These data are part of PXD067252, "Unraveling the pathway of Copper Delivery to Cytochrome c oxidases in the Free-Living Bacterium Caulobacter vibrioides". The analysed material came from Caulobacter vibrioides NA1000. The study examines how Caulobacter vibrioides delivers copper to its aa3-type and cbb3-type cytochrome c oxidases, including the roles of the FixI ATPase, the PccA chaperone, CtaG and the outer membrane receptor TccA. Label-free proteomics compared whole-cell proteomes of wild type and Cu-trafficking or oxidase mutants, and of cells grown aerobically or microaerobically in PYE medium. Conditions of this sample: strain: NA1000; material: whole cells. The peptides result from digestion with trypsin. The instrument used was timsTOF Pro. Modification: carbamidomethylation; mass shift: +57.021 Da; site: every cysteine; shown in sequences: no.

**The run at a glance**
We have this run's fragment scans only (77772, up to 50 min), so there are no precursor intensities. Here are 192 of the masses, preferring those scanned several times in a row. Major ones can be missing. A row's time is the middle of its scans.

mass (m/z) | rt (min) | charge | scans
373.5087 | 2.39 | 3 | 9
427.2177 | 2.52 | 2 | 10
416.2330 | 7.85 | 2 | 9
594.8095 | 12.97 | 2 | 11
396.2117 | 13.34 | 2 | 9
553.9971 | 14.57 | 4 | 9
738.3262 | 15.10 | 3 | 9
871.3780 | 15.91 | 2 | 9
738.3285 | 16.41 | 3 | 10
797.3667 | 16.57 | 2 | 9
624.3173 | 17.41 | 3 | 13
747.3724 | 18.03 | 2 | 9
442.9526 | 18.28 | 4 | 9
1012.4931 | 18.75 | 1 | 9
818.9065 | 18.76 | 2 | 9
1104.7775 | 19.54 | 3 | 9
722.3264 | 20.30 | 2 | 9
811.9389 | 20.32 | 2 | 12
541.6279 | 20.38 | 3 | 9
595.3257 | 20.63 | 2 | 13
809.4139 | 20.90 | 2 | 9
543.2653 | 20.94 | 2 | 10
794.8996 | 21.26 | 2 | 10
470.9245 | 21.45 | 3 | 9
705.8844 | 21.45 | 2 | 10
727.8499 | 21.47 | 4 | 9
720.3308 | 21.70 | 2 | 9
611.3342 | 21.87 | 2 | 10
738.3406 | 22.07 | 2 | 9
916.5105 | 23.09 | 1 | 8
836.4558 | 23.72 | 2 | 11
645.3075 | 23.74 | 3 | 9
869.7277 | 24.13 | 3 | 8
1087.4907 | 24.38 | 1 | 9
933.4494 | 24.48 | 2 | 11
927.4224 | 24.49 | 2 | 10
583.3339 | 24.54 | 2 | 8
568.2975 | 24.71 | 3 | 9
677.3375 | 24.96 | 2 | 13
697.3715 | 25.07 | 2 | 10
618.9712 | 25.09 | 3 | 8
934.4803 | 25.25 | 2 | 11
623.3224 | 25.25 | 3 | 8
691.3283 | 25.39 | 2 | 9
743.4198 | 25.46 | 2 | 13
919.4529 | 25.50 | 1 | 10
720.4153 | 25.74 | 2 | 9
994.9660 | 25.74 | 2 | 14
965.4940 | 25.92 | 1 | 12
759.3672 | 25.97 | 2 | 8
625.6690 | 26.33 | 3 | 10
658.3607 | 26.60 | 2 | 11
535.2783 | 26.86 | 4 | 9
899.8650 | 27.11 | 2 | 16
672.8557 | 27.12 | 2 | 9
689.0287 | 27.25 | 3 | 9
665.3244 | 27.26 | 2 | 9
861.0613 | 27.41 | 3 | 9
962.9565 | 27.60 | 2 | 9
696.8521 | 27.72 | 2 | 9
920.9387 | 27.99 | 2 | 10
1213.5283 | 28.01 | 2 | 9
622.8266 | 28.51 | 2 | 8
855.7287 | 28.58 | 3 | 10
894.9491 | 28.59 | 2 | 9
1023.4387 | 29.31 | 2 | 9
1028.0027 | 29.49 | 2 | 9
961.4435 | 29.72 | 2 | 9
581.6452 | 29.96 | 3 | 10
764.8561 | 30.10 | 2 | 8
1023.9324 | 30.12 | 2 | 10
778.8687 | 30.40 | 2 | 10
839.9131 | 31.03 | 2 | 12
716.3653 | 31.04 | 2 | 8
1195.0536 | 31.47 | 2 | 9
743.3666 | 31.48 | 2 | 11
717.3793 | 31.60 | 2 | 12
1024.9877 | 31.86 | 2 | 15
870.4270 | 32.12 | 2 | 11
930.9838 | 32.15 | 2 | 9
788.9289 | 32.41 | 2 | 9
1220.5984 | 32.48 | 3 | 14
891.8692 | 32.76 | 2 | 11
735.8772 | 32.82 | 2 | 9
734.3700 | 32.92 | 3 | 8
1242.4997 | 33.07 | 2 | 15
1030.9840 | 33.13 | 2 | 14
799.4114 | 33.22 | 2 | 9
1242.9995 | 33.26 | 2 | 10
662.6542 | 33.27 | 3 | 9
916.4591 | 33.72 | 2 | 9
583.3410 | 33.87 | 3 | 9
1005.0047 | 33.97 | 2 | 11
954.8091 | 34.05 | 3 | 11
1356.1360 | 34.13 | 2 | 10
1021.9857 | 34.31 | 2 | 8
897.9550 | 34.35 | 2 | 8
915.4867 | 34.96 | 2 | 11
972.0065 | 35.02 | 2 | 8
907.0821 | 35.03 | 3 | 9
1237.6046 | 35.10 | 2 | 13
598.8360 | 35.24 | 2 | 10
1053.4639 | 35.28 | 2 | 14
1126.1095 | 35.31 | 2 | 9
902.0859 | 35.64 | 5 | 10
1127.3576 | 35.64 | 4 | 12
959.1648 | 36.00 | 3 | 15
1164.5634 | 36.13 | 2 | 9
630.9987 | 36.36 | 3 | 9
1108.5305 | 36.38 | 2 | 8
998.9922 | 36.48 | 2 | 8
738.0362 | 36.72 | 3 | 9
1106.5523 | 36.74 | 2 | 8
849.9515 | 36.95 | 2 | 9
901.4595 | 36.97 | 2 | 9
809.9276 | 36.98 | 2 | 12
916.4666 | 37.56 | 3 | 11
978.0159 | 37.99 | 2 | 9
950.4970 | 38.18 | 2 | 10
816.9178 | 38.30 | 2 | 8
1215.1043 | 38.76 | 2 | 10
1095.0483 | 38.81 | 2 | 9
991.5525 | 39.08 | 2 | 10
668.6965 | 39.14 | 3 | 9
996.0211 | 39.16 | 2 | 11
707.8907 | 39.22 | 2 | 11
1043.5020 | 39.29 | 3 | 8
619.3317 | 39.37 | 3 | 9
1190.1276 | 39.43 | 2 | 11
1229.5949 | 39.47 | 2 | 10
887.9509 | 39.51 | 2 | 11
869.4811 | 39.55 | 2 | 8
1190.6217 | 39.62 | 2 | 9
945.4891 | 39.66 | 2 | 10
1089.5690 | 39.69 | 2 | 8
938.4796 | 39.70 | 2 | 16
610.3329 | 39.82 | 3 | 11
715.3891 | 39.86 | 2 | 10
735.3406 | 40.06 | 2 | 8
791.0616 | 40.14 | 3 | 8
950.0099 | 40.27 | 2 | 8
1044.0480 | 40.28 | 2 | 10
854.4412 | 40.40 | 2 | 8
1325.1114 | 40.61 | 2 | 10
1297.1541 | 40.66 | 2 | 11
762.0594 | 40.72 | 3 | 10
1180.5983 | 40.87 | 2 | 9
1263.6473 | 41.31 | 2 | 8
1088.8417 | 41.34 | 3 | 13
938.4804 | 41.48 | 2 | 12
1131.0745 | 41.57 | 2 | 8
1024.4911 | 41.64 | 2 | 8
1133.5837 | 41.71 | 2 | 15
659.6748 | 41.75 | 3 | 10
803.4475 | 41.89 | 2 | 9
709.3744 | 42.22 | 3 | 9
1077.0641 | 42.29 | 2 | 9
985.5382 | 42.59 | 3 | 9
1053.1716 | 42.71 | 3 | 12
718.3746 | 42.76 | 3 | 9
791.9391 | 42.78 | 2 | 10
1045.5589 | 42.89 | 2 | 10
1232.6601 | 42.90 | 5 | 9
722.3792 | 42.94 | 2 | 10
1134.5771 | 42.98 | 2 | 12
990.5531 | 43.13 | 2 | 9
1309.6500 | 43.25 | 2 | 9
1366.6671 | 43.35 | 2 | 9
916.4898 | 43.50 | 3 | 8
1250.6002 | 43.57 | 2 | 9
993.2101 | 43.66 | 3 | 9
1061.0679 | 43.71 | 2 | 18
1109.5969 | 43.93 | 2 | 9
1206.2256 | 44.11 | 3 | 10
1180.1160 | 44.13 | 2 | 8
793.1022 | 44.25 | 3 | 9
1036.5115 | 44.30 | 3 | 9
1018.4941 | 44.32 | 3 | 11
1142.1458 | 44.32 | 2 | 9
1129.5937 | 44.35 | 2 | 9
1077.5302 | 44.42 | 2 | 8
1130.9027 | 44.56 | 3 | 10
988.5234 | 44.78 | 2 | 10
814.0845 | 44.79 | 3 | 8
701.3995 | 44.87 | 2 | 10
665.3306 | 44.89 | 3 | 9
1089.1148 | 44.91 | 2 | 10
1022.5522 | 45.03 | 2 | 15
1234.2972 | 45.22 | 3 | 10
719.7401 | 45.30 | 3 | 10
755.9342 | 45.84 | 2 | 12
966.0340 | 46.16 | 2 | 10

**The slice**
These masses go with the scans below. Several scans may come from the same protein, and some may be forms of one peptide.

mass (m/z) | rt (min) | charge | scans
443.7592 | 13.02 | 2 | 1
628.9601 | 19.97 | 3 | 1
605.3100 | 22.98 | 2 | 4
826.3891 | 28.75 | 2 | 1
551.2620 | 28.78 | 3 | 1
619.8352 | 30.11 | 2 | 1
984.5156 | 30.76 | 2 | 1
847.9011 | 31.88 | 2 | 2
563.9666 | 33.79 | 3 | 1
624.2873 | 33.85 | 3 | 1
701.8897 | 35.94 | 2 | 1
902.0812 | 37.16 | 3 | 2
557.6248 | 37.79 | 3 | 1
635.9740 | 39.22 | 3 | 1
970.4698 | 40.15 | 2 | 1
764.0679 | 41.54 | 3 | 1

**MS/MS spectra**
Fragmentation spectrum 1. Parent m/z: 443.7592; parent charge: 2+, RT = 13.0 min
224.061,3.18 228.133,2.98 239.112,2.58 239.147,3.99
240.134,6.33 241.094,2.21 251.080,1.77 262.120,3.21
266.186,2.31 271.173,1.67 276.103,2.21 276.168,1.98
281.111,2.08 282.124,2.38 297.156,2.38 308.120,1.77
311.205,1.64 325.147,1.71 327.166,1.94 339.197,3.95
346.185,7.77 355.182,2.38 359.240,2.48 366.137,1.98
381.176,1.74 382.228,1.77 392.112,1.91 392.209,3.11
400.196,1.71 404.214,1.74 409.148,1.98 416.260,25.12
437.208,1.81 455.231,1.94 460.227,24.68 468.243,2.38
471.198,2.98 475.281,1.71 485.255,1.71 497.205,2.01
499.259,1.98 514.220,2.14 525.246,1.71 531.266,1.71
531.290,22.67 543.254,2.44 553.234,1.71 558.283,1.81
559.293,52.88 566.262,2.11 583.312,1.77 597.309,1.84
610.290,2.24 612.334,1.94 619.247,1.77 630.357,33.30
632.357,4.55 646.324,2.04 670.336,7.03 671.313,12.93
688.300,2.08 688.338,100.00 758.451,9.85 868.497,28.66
Assignment: QKVDGAIR
Certainty: very strong, 99%
Ion assignments:
| m/z | ion |
|---|---|
| 239.15 | b2-H2O |
| 240.13 | b2-NH3 |
| 271.17 | y2-NH3 |
| 339.20 | b3-NH3 |
| 359.24 | y3 |
| 416.26 | y4 |
| 531.29 | y5 |
| 630.36 | y6 |
| 758.45 | y7 |
Likely also present: TVEVNGNR (2+), giving y3 346.19, y4 460.23, y5 559.29, y6 688.34

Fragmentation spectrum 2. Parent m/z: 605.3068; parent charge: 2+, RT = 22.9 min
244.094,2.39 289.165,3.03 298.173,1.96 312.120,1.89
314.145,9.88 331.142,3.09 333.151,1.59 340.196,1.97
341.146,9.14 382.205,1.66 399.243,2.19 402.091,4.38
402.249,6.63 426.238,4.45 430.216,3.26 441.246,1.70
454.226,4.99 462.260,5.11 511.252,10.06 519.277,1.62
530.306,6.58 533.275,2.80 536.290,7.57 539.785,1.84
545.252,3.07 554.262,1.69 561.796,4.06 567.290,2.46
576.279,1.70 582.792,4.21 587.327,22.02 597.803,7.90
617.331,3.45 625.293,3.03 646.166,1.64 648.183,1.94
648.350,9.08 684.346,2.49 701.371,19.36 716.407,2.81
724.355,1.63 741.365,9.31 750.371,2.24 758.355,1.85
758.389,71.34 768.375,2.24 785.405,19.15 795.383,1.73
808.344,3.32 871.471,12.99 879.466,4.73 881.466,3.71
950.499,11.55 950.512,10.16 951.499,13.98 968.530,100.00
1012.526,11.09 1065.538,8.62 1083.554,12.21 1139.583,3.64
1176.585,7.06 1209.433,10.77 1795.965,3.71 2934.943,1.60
Assignment: MQAYVNTVQR
Certainty: strong, 90%
Ion assignments:
| m/z | ion |
|---|---|
| 331.14 | b3 |
| 402.25 | y3 |
| 539.79 | y9^2 |
| 617.33 | y5 |
| 716.41 | y6 |
| 879.47 | y7 |
| 950.51 | y8 |

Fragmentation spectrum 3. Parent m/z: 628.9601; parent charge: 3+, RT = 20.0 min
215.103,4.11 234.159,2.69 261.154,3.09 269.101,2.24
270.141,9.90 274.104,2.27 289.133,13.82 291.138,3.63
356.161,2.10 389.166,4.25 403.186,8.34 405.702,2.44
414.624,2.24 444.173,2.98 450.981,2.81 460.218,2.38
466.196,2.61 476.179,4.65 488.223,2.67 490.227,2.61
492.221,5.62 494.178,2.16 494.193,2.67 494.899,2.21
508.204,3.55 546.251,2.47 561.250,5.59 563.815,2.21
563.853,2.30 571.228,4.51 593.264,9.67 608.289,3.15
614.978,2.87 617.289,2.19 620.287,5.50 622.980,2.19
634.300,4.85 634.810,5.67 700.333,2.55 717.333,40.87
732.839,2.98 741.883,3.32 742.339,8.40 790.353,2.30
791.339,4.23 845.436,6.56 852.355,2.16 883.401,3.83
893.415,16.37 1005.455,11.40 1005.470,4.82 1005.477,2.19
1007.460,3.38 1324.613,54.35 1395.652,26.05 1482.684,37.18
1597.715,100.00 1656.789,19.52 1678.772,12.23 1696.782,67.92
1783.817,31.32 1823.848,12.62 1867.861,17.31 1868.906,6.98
Assignment: TSVDSAGYVCKPGAACNK
Certainty: very strong, 99%
Ion assignments:
| m/z | ion |
|---|---|
| 215.10 | int VD |
| 261.15 | y2 |
| 270.14 | b3-H2O |
| 274.10 | int DSA |
| 289.13 | int CK |
| 389.17 | int SVDS |
| 403.19 | b4 |
| 492.22 | y4 |
| 561.25 | b6 |
| 571.23 | int PGAACN |
| 620.29 | y6 |
| 634.30 | y11^2 |
| 717.33 | y7 |
| 732.84 | b15^2 |
| 790.35 | y15-H2O^2 |
| 845.44 | y8 |
| 883.40 | y17-H2O^2 |
| 1005.46 | y9 |
| 1324.61 | y12 |
| 1395.65 | y13 |
| 1482.68 | y14 |
| 1597.72 | y15 |
| 1678.77 | y16-H2O |
| 1696.78 | y16 |
| 1783.82 | y17 |

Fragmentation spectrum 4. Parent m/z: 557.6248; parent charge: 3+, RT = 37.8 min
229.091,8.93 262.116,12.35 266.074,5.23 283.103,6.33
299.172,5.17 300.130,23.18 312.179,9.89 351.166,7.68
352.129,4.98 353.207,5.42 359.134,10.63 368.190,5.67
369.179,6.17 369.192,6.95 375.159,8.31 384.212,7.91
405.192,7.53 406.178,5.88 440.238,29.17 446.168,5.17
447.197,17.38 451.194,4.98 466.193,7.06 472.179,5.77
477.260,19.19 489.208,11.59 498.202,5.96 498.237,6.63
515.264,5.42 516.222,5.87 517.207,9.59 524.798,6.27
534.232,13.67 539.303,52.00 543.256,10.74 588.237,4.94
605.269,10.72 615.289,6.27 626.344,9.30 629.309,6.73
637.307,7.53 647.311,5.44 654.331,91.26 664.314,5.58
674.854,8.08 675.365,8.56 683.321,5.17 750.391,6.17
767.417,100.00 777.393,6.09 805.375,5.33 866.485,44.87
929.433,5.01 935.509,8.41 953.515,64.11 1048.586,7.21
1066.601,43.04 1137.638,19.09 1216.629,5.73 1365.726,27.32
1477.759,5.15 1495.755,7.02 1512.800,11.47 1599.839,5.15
Assignment: ASFNNALSVLDVQHR
Certainty: very strong, 99%
Ion assignments:
| m/z | ion |
|---|---|
| 229.09 | int NN |
| 299.17 | int NAL |
| 300.13 | int NNA |
| 312.18 | y2 |
| 384.21 | y6^2 |
| 440.24 | y3 |
| 447.20 | int FNNA |
| 477.26 | y8^2 |
| 516.22 | b5-H2O |
| 517.21 | b5-NH3 |
| 524.80 | y9-H2O^2 |
| 534.23 | b5 |
| 539.30 | y4 |
| 588.24 | b6-NH3 |
| 605.27 | b6 |
| 626.34 | y11^2 |
| 637.31 | y5-NH3 |
| 654.33 | y5 |
| 674.85 | y12-NH3^2 |
| 750.39 | y6-NH3 |
| 767.42 | y6 |
| 866.49 | y7 |
| 935.51 | y8-H2O |
| 953.52 | y8 |
| 1048.59 | y9-H2O |
| 1066.60 | y9 |
| 1137.64 | y10 |
| 1365.73 | y12 |
| 1495.76 | y13-NH3 |
| 1512.80 | y13 |
| 1599.84 | y14 |

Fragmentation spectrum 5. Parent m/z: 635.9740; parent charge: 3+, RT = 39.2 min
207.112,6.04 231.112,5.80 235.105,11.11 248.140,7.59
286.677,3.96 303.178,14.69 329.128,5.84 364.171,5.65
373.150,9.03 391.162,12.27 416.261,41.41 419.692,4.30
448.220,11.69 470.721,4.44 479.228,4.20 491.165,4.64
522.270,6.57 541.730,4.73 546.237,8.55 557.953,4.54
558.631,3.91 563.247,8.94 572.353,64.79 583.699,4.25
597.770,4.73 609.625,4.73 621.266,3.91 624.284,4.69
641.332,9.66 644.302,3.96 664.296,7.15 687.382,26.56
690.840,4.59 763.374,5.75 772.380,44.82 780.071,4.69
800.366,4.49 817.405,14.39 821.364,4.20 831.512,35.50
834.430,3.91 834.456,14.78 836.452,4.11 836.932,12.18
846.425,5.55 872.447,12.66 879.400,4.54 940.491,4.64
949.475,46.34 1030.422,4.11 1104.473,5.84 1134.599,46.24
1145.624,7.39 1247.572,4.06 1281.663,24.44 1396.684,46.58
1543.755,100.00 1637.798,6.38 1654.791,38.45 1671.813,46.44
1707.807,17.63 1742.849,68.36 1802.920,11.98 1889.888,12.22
Assignment: YAQFDFGKDFDGVIQR
Certainty: very strong, 99%
Ion assignments:
| m/z | ion |
|---|---|
| 207.11 | a2 |
| 235.11 | b2 |
| 286.68 | y5^2 |
| 303.18 | y2 |
| 391.16 | int QFD |
| 416.26 | y3 |
| 448.22 | int DFGK |
| 479.23 | b8^2 |
| 572.35 | y5 |
| 641.33 | y11^2 |
| 687.38 | y6 |
| 763.37 | y13-H2O^2 |
| 772.38 | y13^2 |
| 834.46 | y7 |
| 949.48 | y8 |
| 1134.60 | y10 |
| 1281.66 | y11 |
| 1396.68 | y12 |
| 1543.76 | y13 |
| 1654.79 | y14-NH3 |
| 1671.81 | y14 |
| 1742.85 | y15 |

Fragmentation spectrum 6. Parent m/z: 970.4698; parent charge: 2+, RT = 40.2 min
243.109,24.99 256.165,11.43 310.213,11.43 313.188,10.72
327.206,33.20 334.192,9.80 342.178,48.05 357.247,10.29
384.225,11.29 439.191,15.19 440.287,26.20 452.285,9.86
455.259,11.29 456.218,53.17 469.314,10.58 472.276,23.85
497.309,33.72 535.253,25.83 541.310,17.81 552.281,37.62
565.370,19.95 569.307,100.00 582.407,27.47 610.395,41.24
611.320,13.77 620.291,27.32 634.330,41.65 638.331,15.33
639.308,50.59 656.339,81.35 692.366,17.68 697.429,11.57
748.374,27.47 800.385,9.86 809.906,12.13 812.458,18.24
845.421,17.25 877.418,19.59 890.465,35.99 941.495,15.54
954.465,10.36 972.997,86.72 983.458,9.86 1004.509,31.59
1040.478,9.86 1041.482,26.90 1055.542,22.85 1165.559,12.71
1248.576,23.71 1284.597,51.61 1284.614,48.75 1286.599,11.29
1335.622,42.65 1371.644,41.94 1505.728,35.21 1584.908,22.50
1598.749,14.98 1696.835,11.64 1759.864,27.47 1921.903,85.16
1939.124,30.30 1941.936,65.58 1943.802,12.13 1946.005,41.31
Assignment: NQVNLSPFYENGPFSAR
Certainty: very strong, 99%
Ion assignments:
| m/z | ion |
|---|---|
| 243.11 | b2 |
| 327.21 | int VNL |
| 342.18 | b3 |
| 439.19 | b4-NH3 |
| 455.26 | int QVNL |
| 456.22 | b4 |
| 541.31 | a5 |
| 552.28 | b5-NH3 |
| 569.31 | b5 |
| 634.33 | y6 |
| 638.33 | b6-H2O |
| 639.31 | b6-NH3 |
| 656.34 | b6 |
| 748.37 | y7 |
| 877.42 | y8 |
| 1040.48 | y9 |
| 1284.60 | y11 |
| 1371.64 | y12 |
| 1598.75 | y14 |

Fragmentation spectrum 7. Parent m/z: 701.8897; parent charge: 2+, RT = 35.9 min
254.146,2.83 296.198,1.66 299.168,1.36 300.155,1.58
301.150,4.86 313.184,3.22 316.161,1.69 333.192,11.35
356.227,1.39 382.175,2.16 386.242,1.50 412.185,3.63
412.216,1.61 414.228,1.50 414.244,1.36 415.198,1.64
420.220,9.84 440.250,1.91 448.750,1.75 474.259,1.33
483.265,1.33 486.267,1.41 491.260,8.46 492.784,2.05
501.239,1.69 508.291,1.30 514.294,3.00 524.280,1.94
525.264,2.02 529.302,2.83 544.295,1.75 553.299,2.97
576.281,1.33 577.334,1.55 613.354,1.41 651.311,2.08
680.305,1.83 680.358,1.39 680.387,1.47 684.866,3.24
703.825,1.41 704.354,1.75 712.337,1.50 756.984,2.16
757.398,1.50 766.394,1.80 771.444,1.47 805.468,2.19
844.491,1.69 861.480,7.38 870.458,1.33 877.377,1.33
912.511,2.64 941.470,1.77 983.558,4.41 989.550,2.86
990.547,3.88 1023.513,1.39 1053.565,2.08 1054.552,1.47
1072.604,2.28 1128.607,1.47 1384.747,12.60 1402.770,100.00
Assignment: KGDLQGSLLASWK
Certainty: very strong, 99%
Ion assignments:
| m/z | ion |
|---|---|
| 299.17 | int LQG |
| 300.16 | b6^2 |
| 301.15 | b3 |
| 316.16 | y2-NH3 |
| 333.19 | y2 |
| 386.24 | a4 |
| 414.23 | b4 |
| 420.22 | y3 |
| 483.27 | b10-H2O^2 |
| 486.27 | y9-H2O^2 |
| 491.26 | y4 |
| 524.28 | b5-H2O |
| 525.26 | b5-NH3 |
| 861.48 | y8 |
| 912.51 | b9 |
| 983.56 | b10 |
| 989.55 | y9 |
| 1053.57 | b11-NH3 |
| 1402.77 | precursor |

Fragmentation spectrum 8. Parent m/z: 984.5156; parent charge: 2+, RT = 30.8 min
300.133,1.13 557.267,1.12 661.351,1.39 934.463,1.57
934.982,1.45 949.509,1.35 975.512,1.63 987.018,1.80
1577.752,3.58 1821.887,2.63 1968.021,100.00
Assignment: VTTYQISRPFNAGSAEVK
Certainty: weak, 60%
Ion assignments:
| m/z | ion |
|---|---|
| 661.35 | y7 |
| 934.98 | y17^2 |
| 949.51 | b8 |
| 975.51 | precursor-H2O^2 |
| 1821.89 | b17 |
| 1968.02 | precursor |

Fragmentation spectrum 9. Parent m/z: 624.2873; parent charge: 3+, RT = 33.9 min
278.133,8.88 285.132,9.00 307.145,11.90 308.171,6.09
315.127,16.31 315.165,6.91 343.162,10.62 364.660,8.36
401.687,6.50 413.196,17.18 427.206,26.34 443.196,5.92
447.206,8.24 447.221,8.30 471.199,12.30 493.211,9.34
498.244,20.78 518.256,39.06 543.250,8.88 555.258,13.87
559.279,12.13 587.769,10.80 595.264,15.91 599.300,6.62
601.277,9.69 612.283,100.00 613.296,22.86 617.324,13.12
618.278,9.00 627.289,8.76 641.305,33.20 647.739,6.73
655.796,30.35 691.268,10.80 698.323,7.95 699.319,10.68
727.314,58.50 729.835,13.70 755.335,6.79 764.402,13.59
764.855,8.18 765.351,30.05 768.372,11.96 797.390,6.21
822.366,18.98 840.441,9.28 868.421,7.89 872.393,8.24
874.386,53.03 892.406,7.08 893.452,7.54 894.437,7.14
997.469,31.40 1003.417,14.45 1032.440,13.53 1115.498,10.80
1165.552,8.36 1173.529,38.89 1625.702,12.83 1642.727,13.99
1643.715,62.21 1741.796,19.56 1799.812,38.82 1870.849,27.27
Assignment: AGVDAFHGLEFDGGAHDR
Certainty: very strong, 99%
Ion assignments:
| m/z | ion |
|---|---|
| 278.13 | y5^2 |
| 285.13 | int FH |
| 308.17 | int HGL |
| 315.17 | a4 |
| 343.16 | b4 |
| 413.20 | int AFHG |
| 427.21 | y3 |
| 447.22 | int GLEF |
| 471.20 | int DAFH |
| 493.21 | y9-H2O^2 |
| 498.24 | y4 |
| 543.25 | b6-H2O |
| 555.26 | y5 |
| 595.26 | y6-NH3 |
| 612.28 | y6 |
| 618.28 | precursor-H2O^3 |
| 655.80 | y12^2 |
| 698.32 | b7 |
| 727.31 | y7 |
| 755.34 | b8 |
| 764.86 | y14^2 |
| 822.37 | y15^2 |
| 840.44 | a9 |
| 868.42 | b9 |
| 874.39 | y8 |
| 997.47 | b10 |
| 1003.42 | y9 |
| 1173.53 | y11 |
| 1625.70 | y15-H2O |
| 1643.72 | y15 |
| 1799.81 | y17 |
| 1870.85 | precursor |

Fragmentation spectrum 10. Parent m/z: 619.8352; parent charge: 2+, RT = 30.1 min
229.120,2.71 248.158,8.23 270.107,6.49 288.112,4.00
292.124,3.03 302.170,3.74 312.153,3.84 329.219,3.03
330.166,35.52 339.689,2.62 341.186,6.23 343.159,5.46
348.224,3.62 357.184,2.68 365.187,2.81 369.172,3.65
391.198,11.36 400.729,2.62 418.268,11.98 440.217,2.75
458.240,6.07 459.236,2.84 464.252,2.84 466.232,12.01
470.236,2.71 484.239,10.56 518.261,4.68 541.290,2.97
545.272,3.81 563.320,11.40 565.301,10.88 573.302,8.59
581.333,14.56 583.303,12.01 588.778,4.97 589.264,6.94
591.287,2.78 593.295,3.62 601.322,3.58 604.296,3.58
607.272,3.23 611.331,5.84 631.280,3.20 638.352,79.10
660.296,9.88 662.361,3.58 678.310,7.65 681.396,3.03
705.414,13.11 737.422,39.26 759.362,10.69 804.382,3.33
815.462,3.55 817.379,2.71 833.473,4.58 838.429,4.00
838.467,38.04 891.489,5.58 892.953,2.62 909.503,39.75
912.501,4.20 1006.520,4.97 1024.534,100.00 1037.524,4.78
Assignment: TLDATVGYAVTK
Certainty: very strong, 99%
Ion assignments:
| m/z | ion |
|---|---|
| 229.12 | int LD |
| 248.16 | y2 |
| 302.17 | a3 |
| 312.15 | b3-H2O |
| 329.22 | y3-H2O |
| 330.17 | b3 |
| 391.20 | int VGYA |
| 418.27 | y4 |
| 484.24 | b5-H2O |
| 563.32 | y5-H2O |
| 581.33 | y5 |
| 583.30 | b6-H2O |
| 601.32 | b6 |
| 611.33 | precursor-NH3^2 |
| 638.35 | y6 |
| 737.42 | y7 |
| 838.47 | y8 |
| 891.49 | y9-H2O |
| 909.50 | y9 |
| 1006.52 | y10-H2O |
| 1024.53 | y10 |

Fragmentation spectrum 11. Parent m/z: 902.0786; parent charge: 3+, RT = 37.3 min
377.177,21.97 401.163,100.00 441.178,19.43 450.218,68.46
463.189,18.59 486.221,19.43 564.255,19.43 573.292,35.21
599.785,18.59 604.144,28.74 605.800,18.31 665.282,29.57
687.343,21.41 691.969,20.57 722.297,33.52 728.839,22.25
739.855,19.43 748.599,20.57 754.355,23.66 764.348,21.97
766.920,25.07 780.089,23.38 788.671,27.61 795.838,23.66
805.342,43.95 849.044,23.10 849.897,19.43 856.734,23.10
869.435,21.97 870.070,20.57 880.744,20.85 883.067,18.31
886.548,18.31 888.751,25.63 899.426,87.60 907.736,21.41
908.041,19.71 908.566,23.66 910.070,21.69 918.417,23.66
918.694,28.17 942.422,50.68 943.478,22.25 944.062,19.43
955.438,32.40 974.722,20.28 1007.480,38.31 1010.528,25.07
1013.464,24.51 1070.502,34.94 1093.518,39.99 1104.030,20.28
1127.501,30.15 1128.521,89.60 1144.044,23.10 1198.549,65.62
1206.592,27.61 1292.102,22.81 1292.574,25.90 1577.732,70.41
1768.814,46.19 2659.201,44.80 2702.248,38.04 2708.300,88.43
Assignment: DGVETYGTIAANQWAGGNPDNPVDSR
Certainty: very strong, 99%
Ion assignments:
| m/z | ion |
|---|---|
| 377.18 | y3 |
| 401.16 | b4 |
| 441.18 | int NPDN |
| 450.22 | y8^2 |
| 564.26 | y11^2 |
| 573.29 | y5 |
| 599.79 | y12^2 |
| 665.28 | b6 |
| 687.34 | y6 |
| 722.30 | b7 |
| 805.34 | b8-H2O |
| 899.43 | y8 |
| 918.42 | b9-H2O |
| 1007.48 | b10 |
| 1013.46 | y9 |
| 1070.50 | y10 |
| 1093.52 | y21-NH3^2 |
| 1127.50 | y11 |
| 1144.04 | y22-NH3^2 |
| 1198.55 | y12 |
| 1577.73 | b15 |
| 1768.81 | y17 |

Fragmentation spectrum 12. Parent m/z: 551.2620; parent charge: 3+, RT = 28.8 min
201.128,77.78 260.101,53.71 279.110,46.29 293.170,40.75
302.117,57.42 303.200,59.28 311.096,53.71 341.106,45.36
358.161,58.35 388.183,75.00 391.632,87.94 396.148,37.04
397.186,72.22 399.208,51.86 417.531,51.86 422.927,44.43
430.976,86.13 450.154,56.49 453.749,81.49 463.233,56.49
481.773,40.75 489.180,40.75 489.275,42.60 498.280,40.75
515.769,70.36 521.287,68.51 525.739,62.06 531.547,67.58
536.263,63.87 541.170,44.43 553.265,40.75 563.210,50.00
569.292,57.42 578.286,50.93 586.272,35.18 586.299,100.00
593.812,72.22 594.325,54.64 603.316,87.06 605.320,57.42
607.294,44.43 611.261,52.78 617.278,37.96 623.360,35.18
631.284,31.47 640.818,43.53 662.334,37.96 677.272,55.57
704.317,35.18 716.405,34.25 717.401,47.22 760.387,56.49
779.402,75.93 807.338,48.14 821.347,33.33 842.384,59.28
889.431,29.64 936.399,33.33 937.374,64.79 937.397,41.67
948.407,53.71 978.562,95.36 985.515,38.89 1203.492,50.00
Assignment: GGYKGDGWDLNGEVGK
Certainty: strong, 90%
Ion assignments:
| m/z | ion |
|---|---|
| 260.10 | b3-H2O |
| 303.20 | y3 |
| 463.23 | b5 |
| 489.28 | y5 |
| 586.27 | y6-NH3 |
| 603.32 | y6 |
| 617.28 | b7-H2O |
| 716.41 | y7 |
| 821.35 | b8 |
| 936.40 | b9 |
| 1203.49 | b12-NH3 |

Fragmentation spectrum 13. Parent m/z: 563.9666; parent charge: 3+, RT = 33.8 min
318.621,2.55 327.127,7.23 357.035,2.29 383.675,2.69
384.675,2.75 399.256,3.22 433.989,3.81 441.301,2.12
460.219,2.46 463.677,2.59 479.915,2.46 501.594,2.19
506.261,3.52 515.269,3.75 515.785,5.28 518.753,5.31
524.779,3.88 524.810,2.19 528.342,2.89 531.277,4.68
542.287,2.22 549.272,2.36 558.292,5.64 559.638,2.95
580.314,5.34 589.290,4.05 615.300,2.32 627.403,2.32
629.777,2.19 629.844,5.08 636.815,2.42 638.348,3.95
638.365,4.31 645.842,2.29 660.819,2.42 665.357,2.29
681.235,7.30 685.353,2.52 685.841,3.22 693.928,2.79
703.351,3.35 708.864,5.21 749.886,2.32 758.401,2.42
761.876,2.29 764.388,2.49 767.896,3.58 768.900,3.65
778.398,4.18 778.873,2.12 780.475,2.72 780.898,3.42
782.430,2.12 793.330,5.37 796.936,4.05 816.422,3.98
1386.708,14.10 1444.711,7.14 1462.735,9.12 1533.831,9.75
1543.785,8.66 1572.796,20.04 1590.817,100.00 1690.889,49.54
Assignment: no reliable match

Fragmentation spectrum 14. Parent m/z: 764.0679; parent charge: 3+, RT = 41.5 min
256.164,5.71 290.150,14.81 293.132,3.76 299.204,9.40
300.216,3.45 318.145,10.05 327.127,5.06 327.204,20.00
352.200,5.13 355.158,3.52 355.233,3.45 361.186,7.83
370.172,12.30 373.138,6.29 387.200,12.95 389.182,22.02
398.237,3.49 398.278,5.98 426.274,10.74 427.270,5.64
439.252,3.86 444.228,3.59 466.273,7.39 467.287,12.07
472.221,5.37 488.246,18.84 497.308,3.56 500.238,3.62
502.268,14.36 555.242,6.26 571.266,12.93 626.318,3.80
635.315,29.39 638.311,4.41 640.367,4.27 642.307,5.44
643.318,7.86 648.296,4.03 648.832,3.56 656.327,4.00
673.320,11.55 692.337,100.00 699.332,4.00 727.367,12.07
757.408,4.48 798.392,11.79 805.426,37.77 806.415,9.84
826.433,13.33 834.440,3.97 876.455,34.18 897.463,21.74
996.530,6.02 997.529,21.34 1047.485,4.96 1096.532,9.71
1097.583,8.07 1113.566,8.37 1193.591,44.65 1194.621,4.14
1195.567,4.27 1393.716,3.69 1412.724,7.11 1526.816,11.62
Assignment: AVGVVVDDAAVTPGYAIGFTPDR
Certainty: strong, 90%
Ion assignments:
| m/z | ion |
|---|---|
| 256.16 | int VGV |
| 290.15 | y2 |
| 318.15 | int PGY |
| 327.20 | b4 |
| 355.23 | int VGVV |
| 370.17 | y3-NH3 |
| 373.14 | int DDAA |
| 387.20 | y3 |
| 389.18 | int PGYA |
| 398.28 | a5 |
| 426.27 | b5 |
| 488.25 | y4 |
| 502.27 | int PGYAI |
| 635.32 | y5 |
| 640.37 | b7 |
| 692.34 | y6 |
| 805.43 | y7 |
| 826.43 | b9 |
| 876.46 | y8 |
| 897.46 | b10 |
| 996.53 | b11 |
| 1096.53 | y10 |
| 1097.58 | b12 |
| 1193.59 | y11 |
| 1194.62 | b13 |
| 1393.72 | y13 |

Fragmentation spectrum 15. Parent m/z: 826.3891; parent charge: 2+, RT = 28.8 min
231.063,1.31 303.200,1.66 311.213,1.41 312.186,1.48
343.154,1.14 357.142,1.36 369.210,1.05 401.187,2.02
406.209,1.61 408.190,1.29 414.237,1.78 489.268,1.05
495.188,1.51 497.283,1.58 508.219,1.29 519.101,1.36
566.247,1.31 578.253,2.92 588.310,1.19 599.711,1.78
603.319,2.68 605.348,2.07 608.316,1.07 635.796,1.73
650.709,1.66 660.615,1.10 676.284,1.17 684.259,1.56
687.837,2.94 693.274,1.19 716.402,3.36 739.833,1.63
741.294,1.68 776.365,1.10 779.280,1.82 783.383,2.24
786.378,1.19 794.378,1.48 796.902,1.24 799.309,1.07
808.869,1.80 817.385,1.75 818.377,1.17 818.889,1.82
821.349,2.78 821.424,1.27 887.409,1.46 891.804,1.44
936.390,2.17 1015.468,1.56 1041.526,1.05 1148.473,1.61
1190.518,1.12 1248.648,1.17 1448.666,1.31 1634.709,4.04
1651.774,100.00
Same neutral mass as scan 12, in a different charge state and at about the same time. Shared peaks include scan 12's b8, b9, y3, y5, y6 and y7.
Assignment: GGYKGDGWDLNGEVGK
Certainty: strong, 90%
Ion assignments:
| m/z | ion |
|---|---|
| 303.20 | y3 |
| 406.21 | b4 |
| 414.24 | y4-H2O |
| 489.27 | y5 |
| 578.25 | b6 |
| 603.32 | y6 |
| 687.84 | y13^2 |
| 716.40 | y7 |
| 817.39 | precursor-H2O^2 |
| 821.35 | b8 |
| 936.39 | b9 |
| 1448.67 | b14 |
| 1651.77 | precursor |

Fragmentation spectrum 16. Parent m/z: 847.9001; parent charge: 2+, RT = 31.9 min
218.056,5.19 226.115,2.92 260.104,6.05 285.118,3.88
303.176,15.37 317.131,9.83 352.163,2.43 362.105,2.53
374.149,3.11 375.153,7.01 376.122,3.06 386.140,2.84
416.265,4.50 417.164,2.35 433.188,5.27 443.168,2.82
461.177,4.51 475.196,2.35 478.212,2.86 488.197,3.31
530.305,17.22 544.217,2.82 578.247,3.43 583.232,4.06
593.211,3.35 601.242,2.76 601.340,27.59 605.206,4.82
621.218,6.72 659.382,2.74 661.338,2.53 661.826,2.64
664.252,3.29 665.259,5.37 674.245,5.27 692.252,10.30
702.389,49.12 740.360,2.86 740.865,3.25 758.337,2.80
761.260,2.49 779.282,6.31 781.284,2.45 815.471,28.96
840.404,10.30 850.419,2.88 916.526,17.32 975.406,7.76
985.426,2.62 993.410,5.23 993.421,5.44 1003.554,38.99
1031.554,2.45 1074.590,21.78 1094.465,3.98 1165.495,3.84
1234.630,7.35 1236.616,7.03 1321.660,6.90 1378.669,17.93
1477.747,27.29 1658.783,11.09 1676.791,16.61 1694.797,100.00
Assignment: GCVGSCASTLTANLGAR
Certainty: very strong, 99%
Ion assignments:
| m/z | ion |
|---|---|
| 218.06 | b2 |
| 260.10 | int CV |
| 303.18 | y3 |
| 317.13 | b3 |
| 374.15 | b4 |
| 416.27 | y4 |
| 433.19 | a5 |
| 443.17 | b5-H2O |
| 461.18 | b5 |
| 530.31 | y5 |
| 601.34 | y6 |
| 621.22 | b6 |
| 661.34 | y13^2 |
| 664.25 | a7 |
| 674.25 | b7-H2O |
| 692.25 | b7 |
| 702.39 | y7 |
| 761.26 | b8-H2O |
| 779.28 | b8 |
| 815.47 | y8 |
| 916.53 | y9 |
| 975.41 | b10-H2O |
| 993.41 | b10 |
| 1003.55 | y10 |
| 1074.59 | y11 |
| 1094.47 | b11 |
| 1165.50 | b12 |
| 1234.63 | y12 |
| 1321.66 | y13 |
| 1378.67 | y14 |
| 1477.75 | y15 |
| 1694.80 | precursor |

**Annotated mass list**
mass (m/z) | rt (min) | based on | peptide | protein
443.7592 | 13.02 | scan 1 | QKVDGAIR | Conserved membrane spanning protein (A0A0H3C885)
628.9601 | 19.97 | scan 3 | TSVDSAGYVCKPGAACNK | nagA
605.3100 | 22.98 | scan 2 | MQAYVNTVQR | Isocitrate lyase (A0A0H3C983)
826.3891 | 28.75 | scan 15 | GGYKGDGWDLNGEVGK | nagA
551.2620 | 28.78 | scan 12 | GGYKGDGWDLNGEVGK | nagA
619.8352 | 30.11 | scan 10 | TLDATVGYAVTK | nagA
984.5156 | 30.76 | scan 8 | VTTYQISRPFNAGSAEVK (uncertain) | nagA, if the peptide is right
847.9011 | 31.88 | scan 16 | GCVGSCASTLTANLGAR | nagA
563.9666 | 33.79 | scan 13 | unknown | -
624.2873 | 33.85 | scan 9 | AGVDAFHGLEFDGGAHDR | DUF2336 domain-containing protein (A0A0H3CC06)
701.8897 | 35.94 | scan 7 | KGDLQGSLLASWK | nagA
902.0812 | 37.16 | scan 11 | DGVETYGTIAANQWAGGNPDNPVDSR | nagA
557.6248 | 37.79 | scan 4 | ASFNNALSVLDVQHR | nagA
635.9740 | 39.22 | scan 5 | YAQFDFGKDFDGVIQR | nagA
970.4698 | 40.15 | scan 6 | NQVNLSPFYENGPFSAR | nagA
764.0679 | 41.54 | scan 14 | AVGVVVDDAAVTPGYAIGFTPDR | Conserved membrane spanning protein (A0A0H3C885)

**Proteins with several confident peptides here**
- Scans 1 and 14: 2 peptides of Conserved membrane spanning protein (CCNA_01502, A0A0H3C885). These scans cover residues 37-59 and 139-146 of its 314 residues.
- Scans 3, 4, 5, 6, 7, 10, 11, 12, 15 and 16: 9 peptides of N-acetyl-glucosamine/N-acetyl-chitin oligosaccharide outer membrane transporter nagA (nagA, A0A0H3C6W8). These scans cover residues 192-204, 226-251, 254-270, 348-362, 375-390, 459-474, 599-616, 792-808 and 834-845 of its 889 residues. Scan 8 may belong here too.